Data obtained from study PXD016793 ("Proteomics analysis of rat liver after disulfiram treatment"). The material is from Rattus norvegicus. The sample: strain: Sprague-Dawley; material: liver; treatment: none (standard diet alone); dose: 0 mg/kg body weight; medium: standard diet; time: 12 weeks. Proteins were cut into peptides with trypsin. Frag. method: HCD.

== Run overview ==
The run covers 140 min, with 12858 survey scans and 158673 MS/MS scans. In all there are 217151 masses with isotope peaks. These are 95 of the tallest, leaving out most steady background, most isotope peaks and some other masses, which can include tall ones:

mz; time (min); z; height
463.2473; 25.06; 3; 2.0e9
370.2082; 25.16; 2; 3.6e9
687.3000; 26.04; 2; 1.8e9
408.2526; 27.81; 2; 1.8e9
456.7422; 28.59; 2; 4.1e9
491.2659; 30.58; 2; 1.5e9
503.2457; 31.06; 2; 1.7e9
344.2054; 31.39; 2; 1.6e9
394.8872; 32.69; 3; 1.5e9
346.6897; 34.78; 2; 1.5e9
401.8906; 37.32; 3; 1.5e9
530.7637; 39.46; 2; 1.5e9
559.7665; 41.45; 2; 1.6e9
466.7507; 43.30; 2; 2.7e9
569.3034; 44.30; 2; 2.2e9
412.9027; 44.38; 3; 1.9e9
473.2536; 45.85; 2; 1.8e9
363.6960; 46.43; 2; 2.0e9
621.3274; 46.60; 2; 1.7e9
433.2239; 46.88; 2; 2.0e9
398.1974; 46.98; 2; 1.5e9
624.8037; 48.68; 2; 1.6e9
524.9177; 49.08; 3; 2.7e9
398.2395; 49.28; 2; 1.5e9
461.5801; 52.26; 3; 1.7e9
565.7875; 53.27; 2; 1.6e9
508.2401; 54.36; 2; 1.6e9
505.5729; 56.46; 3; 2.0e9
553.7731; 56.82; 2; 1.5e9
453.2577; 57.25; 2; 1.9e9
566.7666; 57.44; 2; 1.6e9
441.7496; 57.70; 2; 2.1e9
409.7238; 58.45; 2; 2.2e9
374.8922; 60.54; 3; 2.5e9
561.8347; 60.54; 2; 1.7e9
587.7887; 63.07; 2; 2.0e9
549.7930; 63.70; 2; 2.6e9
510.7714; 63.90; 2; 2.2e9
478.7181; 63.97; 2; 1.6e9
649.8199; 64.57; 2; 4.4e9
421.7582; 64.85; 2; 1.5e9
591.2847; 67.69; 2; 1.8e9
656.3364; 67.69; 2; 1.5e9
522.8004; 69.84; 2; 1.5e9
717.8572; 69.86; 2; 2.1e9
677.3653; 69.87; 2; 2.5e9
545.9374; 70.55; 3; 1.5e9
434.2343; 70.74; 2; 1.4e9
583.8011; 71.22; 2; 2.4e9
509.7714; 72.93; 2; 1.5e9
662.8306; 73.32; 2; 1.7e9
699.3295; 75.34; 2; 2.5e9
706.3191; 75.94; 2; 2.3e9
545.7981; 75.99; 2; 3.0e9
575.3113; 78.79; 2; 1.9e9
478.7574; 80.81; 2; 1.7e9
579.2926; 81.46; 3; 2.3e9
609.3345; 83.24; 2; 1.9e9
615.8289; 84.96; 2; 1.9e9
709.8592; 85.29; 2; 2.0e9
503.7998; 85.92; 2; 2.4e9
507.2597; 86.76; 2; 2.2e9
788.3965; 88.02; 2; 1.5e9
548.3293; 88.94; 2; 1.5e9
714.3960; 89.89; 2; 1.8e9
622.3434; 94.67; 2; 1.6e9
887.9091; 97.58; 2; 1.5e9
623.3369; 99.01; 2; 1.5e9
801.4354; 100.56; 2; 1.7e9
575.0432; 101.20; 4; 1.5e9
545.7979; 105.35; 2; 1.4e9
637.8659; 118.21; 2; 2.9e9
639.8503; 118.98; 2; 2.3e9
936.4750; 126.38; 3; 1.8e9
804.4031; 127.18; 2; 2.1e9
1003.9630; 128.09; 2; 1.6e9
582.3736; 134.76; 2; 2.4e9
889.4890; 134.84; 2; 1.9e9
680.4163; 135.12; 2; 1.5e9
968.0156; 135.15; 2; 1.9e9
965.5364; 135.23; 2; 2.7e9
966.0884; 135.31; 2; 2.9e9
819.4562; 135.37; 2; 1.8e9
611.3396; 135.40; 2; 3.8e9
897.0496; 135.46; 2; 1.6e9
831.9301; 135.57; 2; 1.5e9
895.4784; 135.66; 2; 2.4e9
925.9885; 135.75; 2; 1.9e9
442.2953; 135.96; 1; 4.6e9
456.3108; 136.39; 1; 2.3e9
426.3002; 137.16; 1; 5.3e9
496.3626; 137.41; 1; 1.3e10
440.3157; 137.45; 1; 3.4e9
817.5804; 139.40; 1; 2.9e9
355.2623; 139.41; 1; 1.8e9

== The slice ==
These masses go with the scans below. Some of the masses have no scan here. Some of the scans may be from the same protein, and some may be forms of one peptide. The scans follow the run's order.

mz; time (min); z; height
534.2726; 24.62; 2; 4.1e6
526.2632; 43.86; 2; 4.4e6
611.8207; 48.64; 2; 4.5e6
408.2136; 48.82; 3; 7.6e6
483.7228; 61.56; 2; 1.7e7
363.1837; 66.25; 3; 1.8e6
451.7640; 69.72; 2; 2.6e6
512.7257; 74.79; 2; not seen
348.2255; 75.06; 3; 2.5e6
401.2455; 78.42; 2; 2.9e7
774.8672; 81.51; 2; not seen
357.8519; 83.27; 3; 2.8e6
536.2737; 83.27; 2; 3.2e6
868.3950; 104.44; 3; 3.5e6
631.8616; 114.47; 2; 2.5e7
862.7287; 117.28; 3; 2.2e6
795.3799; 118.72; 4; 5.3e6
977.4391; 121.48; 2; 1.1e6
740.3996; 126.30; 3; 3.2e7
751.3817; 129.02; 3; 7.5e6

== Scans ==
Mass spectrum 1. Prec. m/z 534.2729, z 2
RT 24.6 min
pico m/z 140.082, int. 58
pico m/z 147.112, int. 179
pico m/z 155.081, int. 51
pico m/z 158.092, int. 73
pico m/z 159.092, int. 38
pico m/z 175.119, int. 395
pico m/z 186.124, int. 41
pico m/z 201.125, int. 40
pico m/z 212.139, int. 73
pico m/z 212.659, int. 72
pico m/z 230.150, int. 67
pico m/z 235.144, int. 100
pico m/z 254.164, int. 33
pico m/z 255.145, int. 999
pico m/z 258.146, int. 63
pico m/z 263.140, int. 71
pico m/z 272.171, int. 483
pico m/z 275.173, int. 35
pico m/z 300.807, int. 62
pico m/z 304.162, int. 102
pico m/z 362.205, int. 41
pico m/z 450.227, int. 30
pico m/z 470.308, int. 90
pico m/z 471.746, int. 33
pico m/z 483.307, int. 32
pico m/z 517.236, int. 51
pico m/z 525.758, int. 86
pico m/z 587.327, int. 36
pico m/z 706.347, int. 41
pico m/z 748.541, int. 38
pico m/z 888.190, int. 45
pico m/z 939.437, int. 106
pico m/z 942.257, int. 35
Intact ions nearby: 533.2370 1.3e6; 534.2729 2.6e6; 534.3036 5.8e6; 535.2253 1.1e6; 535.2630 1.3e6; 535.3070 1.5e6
Marked peaks:
147.112 y1
939.437 y8
525.758 precursor-NH3(2+)
258.146 y2-NH3
186.124 b2
362.205 y3
706.347 b6
275.173 y2
Rank 1: KGYEEVSQK (0.99)
Protein: ubiquitinyl hydrolase 1 (Otulin, B0BMY6)

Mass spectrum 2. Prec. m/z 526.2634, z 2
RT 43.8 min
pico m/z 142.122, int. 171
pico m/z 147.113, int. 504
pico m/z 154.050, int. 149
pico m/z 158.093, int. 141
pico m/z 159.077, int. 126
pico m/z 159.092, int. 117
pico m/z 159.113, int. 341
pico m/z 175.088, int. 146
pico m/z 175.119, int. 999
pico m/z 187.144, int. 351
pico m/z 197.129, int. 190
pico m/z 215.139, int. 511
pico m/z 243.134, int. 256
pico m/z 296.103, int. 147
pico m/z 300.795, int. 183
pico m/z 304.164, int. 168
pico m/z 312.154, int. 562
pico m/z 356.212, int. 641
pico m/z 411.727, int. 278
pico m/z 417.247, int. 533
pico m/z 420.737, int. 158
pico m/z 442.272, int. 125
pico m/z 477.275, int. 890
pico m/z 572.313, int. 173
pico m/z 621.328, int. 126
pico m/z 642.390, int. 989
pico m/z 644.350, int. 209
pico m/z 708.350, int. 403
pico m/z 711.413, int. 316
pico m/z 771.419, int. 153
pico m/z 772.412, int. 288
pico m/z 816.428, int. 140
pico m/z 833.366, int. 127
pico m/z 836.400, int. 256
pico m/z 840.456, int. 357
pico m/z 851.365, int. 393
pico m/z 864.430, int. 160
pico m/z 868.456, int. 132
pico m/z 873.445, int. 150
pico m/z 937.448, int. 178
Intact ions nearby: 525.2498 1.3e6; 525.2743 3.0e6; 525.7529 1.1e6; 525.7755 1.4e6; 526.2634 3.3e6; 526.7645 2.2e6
Marked peaks: no ion series assigned
Rank 1: unassigned

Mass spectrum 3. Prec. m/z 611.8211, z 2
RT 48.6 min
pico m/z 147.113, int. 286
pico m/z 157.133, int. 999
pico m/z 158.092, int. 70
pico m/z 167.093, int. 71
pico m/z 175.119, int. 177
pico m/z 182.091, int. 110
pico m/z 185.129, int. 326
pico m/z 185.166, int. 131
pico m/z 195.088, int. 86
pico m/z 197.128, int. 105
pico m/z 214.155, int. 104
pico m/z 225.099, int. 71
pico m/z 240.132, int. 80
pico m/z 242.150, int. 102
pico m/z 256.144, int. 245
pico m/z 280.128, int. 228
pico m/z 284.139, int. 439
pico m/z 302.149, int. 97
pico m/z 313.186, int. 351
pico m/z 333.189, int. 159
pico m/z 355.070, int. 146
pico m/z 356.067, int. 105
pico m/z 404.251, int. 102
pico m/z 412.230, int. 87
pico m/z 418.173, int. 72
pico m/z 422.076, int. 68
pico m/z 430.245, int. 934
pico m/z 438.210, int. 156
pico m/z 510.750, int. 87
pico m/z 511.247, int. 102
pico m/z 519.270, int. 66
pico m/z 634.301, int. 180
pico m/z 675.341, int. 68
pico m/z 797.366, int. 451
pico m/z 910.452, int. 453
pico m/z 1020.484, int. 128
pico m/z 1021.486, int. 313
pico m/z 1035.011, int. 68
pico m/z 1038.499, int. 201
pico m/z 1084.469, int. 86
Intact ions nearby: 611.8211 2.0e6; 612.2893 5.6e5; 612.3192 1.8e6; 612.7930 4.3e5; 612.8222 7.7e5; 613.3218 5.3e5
Marked peaks:
157.133 a2
910.452 y7
797.366 y6
313.186 b3
185.129 b2
1021.486 y8-NH3
147.113 y1
1038.499 y8
634.301 y5
1020.484 y8-H2O
214.155 internal IQ-CO
242.150 internal IQ
511.247 y8-NH3(2+)
404.251 y3
510.750 y8-H2O(2+)
519.270 y4
Rank 1: AIQLYDDKEK (0.99)
Protein: ubiquitinyl hydrolase 1 (Otulin, B0BMY6)

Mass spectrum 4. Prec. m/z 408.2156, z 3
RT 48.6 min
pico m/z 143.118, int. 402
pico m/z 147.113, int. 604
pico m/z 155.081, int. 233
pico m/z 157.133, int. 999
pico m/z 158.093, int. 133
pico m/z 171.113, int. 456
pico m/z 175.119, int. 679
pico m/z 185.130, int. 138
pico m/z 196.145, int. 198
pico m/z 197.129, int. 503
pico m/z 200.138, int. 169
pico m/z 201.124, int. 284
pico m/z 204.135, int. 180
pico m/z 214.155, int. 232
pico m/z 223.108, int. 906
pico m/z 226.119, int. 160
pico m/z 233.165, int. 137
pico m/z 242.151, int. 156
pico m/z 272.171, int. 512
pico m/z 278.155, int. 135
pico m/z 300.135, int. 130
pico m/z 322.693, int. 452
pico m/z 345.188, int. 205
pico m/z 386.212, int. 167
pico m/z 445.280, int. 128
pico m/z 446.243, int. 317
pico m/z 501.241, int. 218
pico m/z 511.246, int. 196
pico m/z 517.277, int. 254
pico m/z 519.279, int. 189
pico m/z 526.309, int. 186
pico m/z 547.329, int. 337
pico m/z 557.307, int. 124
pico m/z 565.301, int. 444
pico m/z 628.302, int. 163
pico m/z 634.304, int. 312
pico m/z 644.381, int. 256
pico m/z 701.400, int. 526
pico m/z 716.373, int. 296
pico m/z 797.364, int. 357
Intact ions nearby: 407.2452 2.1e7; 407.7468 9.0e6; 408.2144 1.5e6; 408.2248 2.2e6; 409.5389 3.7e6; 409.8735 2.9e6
Same neutral mass as scan 3, at another charge and at about the same time. Recurring here: scan 3's b2, y1, y4, y5 and y6.
Marked peaks:
157.133 a2
147.113 y1
797.364 y6
634.304 y5
511.246 y8-NH3(2+)
519.279 y4
185.130 b2
Rank 1: AIQLYDDKEK (0.99)
Protein: ubiquitinyl hydrolase 1 (Otulin, B0BMY6)

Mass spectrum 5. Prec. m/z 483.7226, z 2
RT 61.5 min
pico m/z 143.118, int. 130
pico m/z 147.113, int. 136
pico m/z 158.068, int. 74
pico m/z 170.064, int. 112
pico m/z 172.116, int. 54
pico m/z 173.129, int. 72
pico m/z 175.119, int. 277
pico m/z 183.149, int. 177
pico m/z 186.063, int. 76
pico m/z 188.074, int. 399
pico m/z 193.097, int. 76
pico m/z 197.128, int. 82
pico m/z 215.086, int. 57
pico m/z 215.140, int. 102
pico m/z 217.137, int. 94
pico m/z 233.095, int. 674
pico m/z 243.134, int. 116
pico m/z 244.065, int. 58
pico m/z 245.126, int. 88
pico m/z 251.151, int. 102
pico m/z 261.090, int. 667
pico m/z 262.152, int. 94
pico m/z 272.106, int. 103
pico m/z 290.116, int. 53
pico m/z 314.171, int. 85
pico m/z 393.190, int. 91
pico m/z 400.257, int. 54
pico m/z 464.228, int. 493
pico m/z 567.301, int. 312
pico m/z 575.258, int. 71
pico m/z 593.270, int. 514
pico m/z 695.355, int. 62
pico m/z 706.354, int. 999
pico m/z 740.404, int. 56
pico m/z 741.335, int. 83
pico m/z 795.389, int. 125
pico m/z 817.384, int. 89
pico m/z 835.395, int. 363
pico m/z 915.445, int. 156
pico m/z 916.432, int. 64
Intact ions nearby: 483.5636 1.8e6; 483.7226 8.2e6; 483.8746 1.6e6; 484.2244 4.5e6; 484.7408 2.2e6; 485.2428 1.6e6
Marked peaks:
706.354 y6
233.095 a2
261.090 b2
593.270 y5
464.228 y4
835.395 y7
175.119 y1
243.134 internal EL
215.140 internal EL-CO
262.152 y2
393.190 y3
817.384 y7-H2O
245.126 y2-NH3
314.171 internal LEA
575.258 y5-H2O
Rank 1: MELEAMSR (0.99)
Protein: Dolichyl-diphosphooligosaccharide-protein glycosyltransferase subunit TMEM258 (Tmem258, A6I013)
Probably co-isolated: GTMMIGYQPHGTR (3+, m/z 483.56): b3 290.116, y5 567.301, y6 695.355, y8 915.445

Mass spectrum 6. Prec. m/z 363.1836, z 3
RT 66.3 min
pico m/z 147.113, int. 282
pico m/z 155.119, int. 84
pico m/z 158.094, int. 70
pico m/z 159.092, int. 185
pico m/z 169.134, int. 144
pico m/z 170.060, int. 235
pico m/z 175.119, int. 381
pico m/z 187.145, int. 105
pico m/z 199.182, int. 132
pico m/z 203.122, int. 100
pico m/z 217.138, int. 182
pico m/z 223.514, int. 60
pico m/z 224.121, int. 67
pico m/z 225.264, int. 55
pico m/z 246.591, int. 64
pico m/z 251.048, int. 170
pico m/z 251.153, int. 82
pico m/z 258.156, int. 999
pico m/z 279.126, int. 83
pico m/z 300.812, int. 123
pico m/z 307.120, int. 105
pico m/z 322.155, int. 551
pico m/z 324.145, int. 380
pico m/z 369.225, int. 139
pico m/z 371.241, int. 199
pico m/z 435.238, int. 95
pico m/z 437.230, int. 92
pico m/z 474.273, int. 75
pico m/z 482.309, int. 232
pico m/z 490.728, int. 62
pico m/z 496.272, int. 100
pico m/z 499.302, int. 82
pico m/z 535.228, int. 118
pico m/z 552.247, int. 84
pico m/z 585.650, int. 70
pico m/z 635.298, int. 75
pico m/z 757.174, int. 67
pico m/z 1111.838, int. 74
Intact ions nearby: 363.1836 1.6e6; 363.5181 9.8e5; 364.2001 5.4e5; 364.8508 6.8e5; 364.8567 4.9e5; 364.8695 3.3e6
Marked peaks:
258.156 y2-CH4SO
322.155 y2
175.119 y1
324.145 b2
371.241 y3-CH4SO
159.092 W immonium
435.238 y3
437.230 b3
635.298 b5-H2O
158.094 y1-NH3
Rank 1: WHIDTIM[Oxidation]R (0.99)
Protein: AP-1 complex subunit gamma (Ap1g1, A0A8I5Y697)

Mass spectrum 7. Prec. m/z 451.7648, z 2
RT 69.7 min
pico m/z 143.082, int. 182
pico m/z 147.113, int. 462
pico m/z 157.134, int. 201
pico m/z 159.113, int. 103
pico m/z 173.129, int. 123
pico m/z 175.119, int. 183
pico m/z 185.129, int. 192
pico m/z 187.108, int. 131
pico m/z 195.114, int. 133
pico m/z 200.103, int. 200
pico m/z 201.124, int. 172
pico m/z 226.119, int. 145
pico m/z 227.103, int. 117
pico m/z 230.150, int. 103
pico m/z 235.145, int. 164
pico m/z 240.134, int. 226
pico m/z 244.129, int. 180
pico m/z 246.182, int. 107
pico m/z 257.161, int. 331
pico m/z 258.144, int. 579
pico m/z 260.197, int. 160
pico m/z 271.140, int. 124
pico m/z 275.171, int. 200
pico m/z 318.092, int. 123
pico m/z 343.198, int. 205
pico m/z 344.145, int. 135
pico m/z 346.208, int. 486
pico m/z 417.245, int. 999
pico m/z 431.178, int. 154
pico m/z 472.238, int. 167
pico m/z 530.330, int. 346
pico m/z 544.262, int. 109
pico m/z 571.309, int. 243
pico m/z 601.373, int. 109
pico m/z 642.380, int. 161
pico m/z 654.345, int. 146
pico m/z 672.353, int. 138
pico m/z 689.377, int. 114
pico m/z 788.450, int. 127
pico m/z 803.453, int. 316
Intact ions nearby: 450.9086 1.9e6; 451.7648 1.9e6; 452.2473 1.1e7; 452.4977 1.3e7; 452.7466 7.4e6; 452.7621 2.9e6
Marked peaks:
147.113 y1
803.453 y7
260.197 y2
187.108 b2
159.113 a2
Rank 1: VSDDIIIK (0.90)
Protein: Plastin 1 (Pls1, A0A0G2QC04)

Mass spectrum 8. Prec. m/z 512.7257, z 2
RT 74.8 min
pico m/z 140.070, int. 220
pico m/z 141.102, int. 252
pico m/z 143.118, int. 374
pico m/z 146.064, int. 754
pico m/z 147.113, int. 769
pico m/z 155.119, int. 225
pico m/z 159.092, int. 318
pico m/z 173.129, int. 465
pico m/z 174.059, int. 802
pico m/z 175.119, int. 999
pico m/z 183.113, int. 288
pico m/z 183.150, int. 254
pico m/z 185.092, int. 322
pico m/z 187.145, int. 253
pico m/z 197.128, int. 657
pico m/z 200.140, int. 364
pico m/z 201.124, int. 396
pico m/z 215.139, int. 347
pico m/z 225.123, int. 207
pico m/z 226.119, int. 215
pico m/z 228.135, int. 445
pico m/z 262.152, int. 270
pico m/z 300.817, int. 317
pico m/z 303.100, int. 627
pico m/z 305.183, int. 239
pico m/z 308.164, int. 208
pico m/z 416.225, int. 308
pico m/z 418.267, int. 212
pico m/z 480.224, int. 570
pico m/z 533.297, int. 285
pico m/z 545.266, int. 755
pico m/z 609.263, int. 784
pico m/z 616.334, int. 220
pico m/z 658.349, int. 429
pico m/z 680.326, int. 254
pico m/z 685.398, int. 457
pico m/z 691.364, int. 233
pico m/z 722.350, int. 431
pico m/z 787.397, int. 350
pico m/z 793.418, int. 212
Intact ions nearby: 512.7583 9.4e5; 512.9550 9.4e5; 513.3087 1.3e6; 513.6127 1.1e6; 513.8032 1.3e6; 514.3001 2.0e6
Marked peaks:
175.119 y1
174.059 b1
609.263 y5
545.266 y5-CH4SO
146.064 a1
303.100 b2
480.224 y4
722.350 y6
658.349 y6-CH4SO
787.397 y7-CH4SO
416.225 y4-CH4SO
262.152 y2
Rank 1: [Acetyl]-MELEAM[Oxidation]SR (0.99)
Protein: Dolichyl-diphosphooligosaccharide-protein glycosyltransferase subunit TMEM258 (Tmem258, A6I013)

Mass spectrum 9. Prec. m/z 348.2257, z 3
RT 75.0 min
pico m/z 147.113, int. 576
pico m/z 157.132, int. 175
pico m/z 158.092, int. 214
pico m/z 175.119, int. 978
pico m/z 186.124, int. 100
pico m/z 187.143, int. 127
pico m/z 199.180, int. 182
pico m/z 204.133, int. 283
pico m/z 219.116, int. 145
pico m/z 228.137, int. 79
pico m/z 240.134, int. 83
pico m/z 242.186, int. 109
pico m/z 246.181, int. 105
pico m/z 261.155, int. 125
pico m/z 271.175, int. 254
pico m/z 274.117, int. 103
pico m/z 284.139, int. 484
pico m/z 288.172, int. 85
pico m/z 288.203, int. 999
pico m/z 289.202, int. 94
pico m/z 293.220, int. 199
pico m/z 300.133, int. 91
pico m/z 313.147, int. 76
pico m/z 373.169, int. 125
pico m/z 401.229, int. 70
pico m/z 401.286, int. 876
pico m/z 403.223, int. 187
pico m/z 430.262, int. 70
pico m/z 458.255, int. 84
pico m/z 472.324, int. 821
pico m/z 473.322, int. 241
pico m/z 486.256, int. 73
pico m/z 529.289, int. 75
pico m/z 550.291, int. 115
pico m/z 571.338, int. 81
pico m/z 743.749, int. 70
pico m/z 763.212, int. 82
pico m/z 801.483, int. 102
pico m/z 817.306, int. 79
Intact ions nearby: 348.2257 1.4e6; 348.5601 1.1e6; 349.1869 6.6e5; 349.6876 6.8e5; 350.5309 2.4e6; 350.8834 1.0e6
Marked peaks:
288.203 y2
175.119 y1
401.286 y3
472.324 y4
271.175 y2-NH3
158.092 y1-NH3
242.186 b2
801.483 y7
458.255 b4
571.338 b5
430.262 a4
Rank 1: IKESLALLR (0.99)
Protein: ubiquitinyl hydrolase 1 (Otulin, B0BMY6)

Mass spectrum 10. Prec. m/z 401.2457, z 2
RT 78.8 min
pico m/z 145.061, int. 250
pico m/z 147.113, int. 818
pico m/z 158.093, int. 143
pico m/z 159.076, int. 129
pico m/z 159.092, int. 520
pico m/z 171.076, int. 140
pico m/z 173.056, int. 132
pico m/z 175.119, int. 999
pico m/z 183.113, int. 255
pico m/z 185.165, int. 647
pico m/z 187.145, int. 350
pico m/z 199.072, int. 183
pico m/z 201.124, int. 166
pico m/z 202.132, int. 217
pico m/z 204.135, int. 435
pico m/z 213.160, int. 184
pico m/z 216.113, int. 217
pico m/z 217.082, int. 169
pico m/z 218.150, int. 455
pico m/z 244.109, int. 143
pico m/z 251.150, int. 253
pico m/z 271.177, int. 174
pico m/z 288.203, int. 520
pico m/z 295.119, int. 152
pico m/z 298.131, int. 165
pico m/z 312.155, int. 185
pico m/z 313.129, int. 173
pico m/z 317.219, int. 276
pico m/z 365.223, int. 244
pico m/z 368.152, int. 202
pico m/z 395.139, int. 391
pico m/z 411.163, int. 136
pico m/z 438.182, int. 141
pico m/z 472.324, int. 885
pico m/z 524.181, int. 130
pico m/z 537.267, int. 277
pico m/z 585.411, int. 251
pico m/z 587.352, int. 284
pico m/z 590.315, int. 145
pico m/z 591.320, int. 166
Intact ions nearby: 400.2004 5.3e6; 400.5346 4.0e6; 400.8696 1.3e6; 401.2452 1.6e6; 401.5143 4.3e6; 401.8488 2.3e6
Against scan 9, the neutral mass is about 241.18 Da lighter. Recurring here: scan 9's y1, y2 and y4. Shifted by that mass: scan 9's b4 to 217.082 (b2 here).
Marked peaks:
175.119 y1
472.324 y4
288.203 y2
585.411 y5
312.155 b3-H2O
199.072 b2-H2O
271.177 y2-NH3
217.082 b2
158.093 y1-NH3
Rank 1: ESLALLR (0.90)
Protein: ubiquitinyl hydrolase 1 (Otulin, B0BMY6)

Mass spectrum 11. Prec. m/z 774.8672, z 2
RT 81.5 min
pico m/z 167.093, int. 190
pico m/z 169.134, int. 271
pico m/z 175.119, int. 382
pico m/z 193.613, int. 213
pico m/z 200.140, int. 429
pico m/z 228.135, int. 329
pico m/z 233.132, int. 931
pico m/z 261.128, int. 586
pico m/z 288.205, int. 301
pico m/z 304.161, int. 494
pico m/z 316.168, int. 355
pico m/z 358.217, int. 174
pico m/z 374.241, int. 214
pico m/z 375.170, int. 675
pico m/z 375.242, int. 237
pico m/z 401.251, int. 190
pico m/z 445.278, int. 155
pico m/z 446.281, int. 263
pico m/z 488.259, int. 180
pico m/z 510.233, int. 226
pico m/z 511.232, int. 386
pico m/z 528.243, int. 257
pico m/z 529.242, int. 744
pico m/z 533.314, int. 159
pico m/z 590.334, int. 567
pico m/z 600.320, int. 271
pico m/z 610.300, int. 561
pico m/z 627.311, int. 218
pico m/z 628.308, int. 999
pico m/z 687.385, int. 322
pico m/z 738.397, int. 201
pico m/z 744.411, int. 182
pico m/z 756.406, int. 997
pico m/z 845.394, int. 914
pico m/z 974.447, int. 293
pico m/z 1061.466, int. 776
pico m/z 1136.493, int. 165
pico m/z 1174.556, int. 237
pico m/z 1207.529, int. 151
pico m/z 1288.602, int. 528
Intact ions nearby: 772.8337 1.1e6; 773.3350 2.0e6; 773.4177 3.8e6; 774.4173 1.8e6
Marked peaks:
233.132 a2
845.394 y7
1061.466 y9
375.170 b3
261.128 b2
1288.602 y11
304.161 y2
175.119 y1
974.447 y8
1174.556 y10
488.259 b4
Rank 1: M[Oxidation]INLSEPDTIDER (0.99)
Protein: Plastin 1 (Pls1, A0A0G2QC04)

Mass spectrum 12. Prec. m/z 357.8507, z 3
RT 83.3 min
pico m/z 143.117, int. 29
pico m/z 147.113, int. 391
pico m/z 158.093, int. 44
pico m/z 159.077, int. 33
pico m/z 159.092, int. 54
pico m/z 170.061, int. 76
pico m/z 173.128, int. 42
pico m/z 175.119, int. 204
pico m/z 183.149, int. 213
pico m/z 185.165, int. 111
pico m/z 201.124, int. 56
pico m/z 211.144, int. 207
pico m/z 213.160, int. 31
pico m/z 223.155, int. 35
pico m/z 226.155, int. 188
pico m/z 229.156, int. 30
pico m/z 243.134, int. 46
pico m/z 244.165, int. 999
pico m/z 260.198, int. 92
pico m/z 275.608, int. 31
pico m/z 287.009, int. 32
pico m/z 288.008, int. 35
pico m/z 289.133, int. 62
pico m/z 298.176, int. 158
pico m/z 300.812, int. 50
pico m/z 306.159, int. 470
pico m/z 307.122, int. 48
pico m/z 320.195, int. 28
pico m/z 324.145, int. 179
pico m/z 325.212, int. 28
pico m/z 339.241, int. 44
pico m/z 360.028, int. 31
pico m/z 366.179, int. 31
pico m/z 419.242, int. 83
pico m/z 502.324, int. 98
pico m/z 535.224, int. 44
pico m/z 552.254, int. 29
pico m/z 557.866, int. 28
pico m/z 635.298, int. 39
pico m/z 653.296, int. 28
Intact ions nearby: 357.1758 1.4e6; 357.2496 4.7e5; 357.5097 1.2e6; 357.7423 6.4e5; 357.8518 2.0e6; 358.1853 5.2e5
Compared with scan 6, this peptide measures about 16.00 Da lighter. The peaks in common include scan 6's b2 and y1. Shifted by that mass: that scan's y2 to 306.159, y3 to 419.242.
Marked peaks:
306.159 y2
175.119 y1
324.145 b2
419.242 y3
289.133 y2-NH3
159.092 W immonium
158.093 y1-NH3
635.298 b5-H2O
366.179 internal HID
552.254 b4
653.296 b5
Rank 1: WHIDTIMR (0.99)
Protein: AP-1 complex subunit gamma (Ap1g1, A0A8I5Y697)

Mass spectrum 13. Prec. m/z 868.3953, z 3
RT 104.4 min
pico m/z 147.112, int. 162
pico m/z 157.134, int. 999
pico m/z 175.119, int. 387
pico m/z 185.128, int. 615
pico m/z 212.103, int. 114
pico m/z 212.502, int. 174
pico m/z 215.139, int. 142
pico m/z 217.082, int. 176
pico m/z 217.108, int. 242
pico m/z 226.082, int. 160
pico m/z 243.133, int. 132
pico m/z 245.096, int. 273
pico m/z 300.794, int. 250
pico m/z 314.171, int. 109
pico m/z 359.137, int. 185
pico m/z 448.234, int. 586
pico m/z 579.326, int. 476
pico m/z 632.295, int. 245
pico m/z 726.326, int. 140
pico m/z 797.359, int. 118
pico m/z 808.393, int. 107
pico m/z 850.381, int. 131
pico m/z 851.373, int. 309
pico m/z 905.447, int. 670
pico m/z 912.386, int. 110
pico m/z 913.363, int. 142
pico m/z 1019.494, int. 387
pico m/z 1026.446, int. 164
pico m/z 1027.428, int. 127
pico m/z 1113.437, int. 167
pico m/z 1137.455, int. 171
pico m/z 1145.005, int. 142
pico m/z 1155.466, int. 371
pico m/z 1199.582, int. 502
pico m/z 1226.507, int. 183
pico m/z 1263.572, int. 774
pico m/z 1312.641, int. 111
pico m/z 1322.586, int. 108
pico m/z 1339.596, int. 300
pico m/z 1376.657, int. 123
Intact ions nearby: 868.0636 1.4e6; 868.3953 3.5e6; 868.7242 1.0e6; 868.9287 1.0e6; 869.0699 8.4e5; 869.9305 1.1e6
Marked peaks:
157.134 a2
1263.572 y11
905.447 y8
185.128 b2
1199.582 y11-CH4SO
579.326 y5
175.119 y1
1019.494 y9
1339.596 b12
245.096 internal PM[Oxidation]
632.295 y11(2+)
359.137 internal PM[Oxidation]N
1226.507 b11
1113.437 b10
1145.005 y20(2+)
215.139 internal LE-CO
243.133 internal LE
1376.657 y12
212.103 internal NP
314.171 b3
1322.586 b12-NH3
808.393 y7
Rank 1: ALENDADC[Carbamidomethyl]SHLLPM[Oxidation]NPNDGSLFR as its M+1 isotope (0.85)
Protein: Plastin 1 (Pls1, A0A0G2QC04)

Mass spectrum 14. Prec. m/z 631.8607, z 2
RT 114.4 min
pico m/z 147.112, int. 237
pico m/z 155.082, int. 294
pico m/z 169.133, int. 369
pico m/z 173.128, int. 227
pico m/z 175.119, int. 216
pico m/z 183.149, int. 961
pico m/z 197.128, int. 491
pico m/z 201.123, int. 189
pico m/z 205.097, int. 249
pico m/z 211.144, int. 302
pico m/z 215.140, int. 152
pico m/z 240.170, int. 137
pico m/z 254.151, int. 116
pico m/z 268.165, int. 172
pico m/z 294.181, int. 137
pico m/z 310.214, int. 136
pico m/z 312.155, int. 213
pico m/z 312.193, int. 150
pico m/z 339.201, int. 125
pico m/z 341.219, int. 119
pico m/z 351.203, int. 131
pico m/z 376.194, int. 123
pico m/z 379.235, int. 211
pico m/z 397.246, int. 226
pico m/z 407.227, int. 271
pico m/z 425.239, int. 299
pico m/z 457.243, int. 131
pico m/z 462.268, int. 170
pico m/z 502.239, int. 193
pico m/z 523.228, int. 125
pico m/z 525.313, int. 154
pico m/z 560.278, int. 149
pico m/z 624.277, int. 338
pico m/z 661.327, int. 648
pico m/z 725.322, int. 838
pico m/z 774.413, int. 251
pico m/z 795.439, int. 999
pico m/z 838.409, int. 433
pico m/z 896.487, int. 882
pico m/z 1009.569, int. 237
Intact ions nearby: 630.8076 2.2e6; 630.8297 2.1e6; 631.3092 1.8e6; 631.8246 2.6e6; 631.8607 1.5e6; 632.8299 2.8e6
Marked peaks:
795.439 y6
896.487 y7
1009.569 y8
147.112 y1
268.165 internal GPI
312.193 internal PIT
294.181 internal PIT-H2O
457.243 y3
339.201 internal PLQ
254.151 b3
Rank 1: VGPITPLQFYK (0.98)
Protein: Bleomycin hydrolase (Blmh, P70645)

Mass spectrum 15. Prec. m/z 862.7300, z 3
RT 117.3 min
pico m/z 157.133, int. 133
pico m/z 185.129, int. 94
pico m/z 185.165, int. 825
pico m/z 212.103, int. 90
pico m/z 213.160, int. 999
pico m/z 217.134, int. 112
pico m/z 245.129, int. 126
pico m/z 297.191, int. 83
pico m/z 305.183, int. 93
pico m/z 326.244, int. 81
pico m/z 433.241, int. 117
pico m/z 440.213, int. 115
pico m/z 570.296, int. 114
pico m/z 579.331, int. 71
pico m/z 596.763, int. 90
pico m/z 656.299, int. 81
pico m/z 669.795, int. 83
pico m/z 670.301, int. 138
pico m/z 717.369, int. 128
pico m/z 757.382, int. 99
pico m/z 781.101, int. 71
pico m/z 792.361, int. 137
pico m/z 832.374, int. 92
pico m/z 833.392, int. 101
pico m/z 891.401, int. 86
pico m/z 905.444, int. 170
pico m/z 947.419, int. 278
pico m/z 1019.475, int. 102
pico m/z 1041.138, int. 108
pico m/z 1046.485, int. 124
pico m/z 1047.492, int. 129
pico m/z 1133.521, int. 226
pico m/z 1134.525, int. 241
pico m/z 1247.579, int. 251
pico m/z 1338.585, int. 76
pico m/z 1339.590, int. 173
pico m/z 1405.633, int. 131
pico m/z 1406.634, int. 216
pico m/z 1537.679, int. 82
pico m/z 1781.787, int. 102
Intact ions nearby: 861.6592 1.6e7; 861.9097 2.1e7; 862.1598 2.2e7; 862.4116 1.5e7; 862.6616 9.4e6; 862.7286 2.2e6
Marked peaks:
1247.579 y11
1134.525 y10-NH3 iso1
1133.521 y10-NH3
1339.590 b12
905.444 y8
670.301 b12(2+)
157.133 a2
1019.475 y9
185.129 b2
832.374 b15-H2O(2+)
579.331 y5
Rank 1: ALENDADC[Carbamidomethyl]SHLLPMNPNDGSLFR (0.60)
Protein: Plastin 1 (Pls1, A0A0G2QC04), if the peptide is right
Probably co-isolated: LVLPGGIDTHTHM[Oxidation]QFPFMGSQSVDDFHQGTK (4+, m/z 861.66): b2 213.160, y3 305.183, b3 326.244, y4 433.241, y5 570.296, y6 717.369, y8 947.419, y9 1046.485, y13 1405.633

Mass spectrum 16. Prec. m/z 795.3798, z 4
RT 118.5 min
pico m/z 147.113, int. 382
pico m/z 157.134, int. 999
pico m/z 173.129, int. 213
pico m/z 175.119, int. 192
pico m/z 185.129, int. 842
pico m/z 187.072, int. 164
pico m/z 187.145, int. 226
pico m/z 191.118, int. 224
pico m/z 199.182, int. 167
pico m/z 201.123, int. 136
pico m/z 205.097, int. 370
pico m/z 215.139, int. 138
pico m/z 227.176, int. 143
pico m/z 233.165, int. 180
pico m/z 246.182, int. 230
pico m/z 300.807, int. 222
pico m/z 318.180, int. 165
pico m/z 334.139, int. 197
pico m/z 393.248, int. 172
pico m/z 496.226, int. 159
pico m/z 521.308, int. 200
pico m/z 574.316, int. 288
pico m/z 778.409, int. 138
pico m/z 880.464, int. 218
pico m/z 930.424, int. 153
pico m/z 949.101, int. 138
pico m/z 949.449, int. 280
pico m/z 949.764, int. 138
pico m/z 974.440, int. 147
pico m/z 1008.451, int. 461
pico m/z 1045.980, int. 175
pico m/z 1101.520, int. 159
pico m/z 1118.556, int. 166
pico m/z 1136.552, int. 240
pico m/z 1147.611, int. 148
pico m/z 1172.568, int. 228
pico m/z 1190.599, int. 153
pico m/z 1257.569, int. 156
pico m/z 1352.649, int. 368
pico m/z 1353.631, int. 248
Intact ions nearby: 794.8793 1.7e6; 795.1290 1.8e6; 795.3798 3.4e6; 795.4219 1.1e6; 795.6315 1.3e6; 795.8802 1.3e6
Marked peaks:
157.134 a2
185.129 b2
1008.451 y9
147.113 y1
205.097 internal FG
1352.649 y12
1136.552 y10
246.182 y2
173.129 internal SL-CO
521.308 y5
334.139 internal FGE
393.248 y3
1118.556 y10-H2O
318.180 internal AFV
187.072 internal GE
496.226 y9-NH3(2+)
778.409 y7
949.101 y26(3+)
201.123 internal SL
Rank 1: LAFGESLM[Oxidation]THAMTFTAVSEKDDQEGAFVK as its M+2 isotope (0.45); alternatively LAFGESLMTHAM[Oxidation]TFTAVSEKDDQEGAFVK as its M+2 isotope (0.45)
Localization is not certain.
Protein: Bleomycin hydrolase (Blmh, P70645)

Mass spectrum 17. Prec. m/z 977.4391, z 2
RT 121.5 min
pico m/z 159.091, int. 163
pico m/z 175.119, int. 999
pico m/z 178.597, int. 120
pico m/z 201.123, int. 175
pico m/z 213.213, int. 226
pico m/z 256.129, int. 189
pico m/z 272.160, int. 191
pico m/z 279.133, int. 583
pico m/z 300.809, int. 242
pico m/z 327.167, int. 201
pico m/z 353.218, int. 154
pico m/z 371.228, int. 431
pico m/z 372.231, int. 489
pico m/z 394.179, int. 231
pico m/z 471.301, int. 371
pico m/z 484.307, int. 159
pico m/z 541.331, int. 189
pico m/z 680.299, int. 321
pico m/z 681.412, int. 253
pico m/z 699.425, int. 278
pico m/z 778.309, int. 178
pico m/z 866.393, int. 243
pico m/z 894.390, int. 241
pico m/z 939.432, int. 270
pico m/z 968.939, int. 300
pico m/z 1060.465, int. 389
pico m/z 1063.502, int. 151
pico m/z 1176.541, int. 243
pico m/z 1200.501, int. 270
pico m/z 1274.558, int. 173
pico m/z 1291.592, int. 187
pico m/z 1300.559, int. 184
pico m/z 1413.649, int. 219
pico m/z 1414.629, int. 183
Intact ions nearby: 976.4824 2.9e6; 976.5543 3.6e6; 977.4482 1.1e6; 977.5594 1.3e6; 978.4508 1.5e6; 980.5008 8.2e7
Marked peaks: no ion series assigned
Rank 1: no reliable match

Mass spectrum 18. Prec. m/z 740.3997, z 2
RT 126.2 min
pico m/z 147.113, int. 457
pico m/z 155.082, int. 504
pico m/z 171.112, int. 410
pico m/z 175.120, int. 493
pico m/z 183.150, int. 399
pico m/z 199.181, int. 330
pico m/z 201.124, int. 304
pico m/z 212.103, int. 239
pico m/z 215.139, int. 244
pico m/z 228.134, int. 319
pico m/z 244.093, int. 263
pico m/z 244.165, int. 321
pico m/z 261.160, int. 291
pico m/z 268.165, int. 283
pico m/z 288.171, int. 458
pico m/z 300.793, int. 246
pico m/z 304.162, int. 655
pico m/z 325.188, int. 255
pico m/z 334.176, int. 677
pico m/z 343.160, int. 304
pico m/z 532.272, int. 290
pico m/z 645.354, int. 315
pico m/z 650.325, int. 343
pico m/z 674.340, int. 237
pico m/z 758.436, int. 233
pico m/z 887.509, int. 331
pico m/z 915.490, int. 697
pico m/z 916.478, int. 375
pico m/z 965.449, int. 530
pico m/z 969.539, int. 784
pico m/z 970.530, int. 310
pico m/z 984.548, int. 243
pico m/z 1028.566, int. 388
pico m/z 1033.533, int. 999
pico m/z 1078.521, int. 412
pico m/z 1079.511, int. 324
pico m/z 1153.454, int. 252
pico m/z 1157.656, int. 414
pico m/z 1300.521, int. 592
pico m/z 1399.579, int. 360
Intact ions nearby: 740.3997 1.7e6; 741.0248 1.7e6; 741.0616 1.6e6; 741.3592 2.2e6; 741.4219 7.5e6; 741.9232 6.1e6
Marked peaks:
1033.533 y9
969.539 y9-CH4SO
334.176 b3
304.162 y2
175.120 y1
171.112 b2
645.354 y5
532.272 y4
758.436 y6
Rank 1: IGYLGAM[Oxidation]LLLDER (0.99)
Protein: AP-1 complex subunit gamma (Ap1g1, A0A8I5Y697)
Probably co-isolated: GHLDNISNNLLIGAINIENGK (3+, m/z 740.40): y1 147.113, b6 650.325, y9 915.490, y10 1028.566, b10 1078.521

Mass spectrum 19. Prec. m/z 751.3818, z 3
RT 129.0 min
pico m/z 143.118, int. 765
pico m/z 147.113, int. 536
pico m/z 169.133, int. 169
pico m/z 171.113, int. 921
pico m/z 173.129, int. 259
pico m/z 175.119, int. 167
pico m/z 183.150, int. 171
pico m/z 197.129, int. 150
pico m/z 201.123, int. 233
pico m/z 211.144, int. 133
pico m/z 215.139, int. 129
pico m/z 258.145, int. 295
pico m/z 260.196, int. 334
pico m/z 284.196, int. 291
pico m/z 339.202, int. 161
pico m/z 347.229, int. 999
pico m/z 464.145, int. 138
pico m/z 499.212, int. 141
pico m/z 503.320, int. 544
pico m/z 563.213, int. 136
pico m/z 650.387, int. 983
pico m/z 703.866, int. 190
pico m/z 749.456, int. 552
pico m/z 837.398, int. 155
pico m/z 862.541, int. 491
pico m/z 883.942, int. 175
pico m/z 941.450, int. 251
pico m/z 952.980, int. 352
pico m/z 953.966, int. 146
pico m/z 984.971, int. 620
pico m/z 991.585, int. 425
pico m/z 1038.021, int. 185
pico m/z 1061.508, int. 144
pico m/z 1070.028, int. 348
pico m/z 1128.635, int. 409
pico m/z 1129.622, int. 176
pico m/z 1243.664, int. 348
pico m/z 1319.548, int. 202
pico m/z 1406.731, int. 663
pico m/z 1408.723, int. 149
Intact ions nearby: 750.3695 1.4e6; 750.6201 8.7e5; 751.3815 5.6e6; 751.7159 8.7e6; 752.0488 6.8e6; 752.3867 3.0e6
Marked peaks:
347.229 y3
650.387 y6
171.113 b2
143.118 a2
1406.731 y12
984.971 y17(2+)
749.456 y7
503.320 y5
147.113 y1
862.541 y8
991.585 y9
1128.635 y10
1070.028 y19(2+)
1243.664 y11
260.196 y2
258.145 internal GLS
284.196 b3
173.129 internal LS-CO
941.450 y16(2+)
201.123 internal LS
703.866 y12(2+)
1038.021 y19-CH4SO(2+)
883.942 y15(2+)
1061.508 y19-NH3(2+)
464.145 internal SDM[Oxidation]N
215.139 y4-NH3(2+)
Rank 1: LGLSDM[Oxidation]NVYDHELVFGVSLK (0.99)
Protein: Bleomycin hydrolase (Blmh, P70645)

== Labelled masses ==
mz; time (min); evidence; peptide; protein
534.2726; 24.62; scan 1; KGYEEVSQK; Otulin
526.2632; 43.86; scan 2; no label; -
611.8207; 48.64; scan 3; AIQLYDDKEK; Otulin
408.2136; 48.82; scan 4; AIQLYDDKEK; Otulin
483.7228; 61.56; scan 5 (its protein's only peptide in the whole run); MELEAMSR; Tmem258 (rests on one peptide)
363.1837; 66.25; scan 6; WHIDTIM[Oxidation]R; Ap1g1
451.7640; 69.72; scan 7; VSDDIIIK; Pls1
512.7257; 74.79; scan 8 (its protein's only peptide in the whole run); [Acetyl]-MELEAM[Oxidation]SR; Tmem258 (rests on one peptide)
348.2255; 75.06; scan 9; IKESLALLR; Otulin
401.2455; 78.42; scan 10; ESLALLR; Otulin
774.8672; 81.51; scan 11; M[Oxidation]INLSEPDTIDER; Pls1
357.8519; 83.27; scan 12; WHIDTIMR; Ap1g1
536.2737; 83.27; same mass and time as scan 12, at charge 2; WHIDTIMR; Ap1g1
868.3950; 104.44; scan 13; ALENDADC[Carbamidomethyl]SHLLPM[Oxidation]NPNDGSLFR as its M+1 isotope; Pls1
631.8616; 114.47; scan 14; VGPITPLQFYK; Blmh
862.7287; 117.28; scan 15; ALENDADC[Carbamidomethyl]SHLLPMNPNDGSLFR (uncertain); Pls1, if the peptide is right
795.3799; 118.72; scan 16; LAFGESLM[Oxidation]THAMTFTAVSEKDDQEGAFVK as its M+2 isotope (site uncertain); Blmh
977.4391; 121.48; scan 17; no label; -
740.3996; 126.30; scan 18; IGYLGAM[Oxidation]LLLDER; Ap1g1
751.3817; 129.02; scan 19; LGLSDM[Oxidation]NVYDHELVFGVSLK; Blmh

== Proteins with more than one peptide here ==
- Scans 1, 3, 4, 9 and 10: 4 peptides of ubiquitinyl hydrolase 1 (Otulin, B0BMY6). These scans cover residues 109-117, 189-197 and 241-250 of its 353 residues.
- Scans 6, 12 and 18: 2 peptides of AP-1 complex subunit gamma (Ap1g1, A0A8I5Y697). These scans cover residues 112-124 and 445-452 of its 850 residues.
- Scans 7, 11 and 13: 3 peptides of Plastin 1 (Pls1, A0A0G2QC04). These scans cover residues 135-157, 168-180 and 525-532 of its 637 residues. Scan 15 may belong here too.
- Scans 14, 16 and 19: 3 peptides of Bleomycin hydrolase (Blmh, P70645). These scans cover residues 245-255, 336-355 and 363-391 of its 454 residues.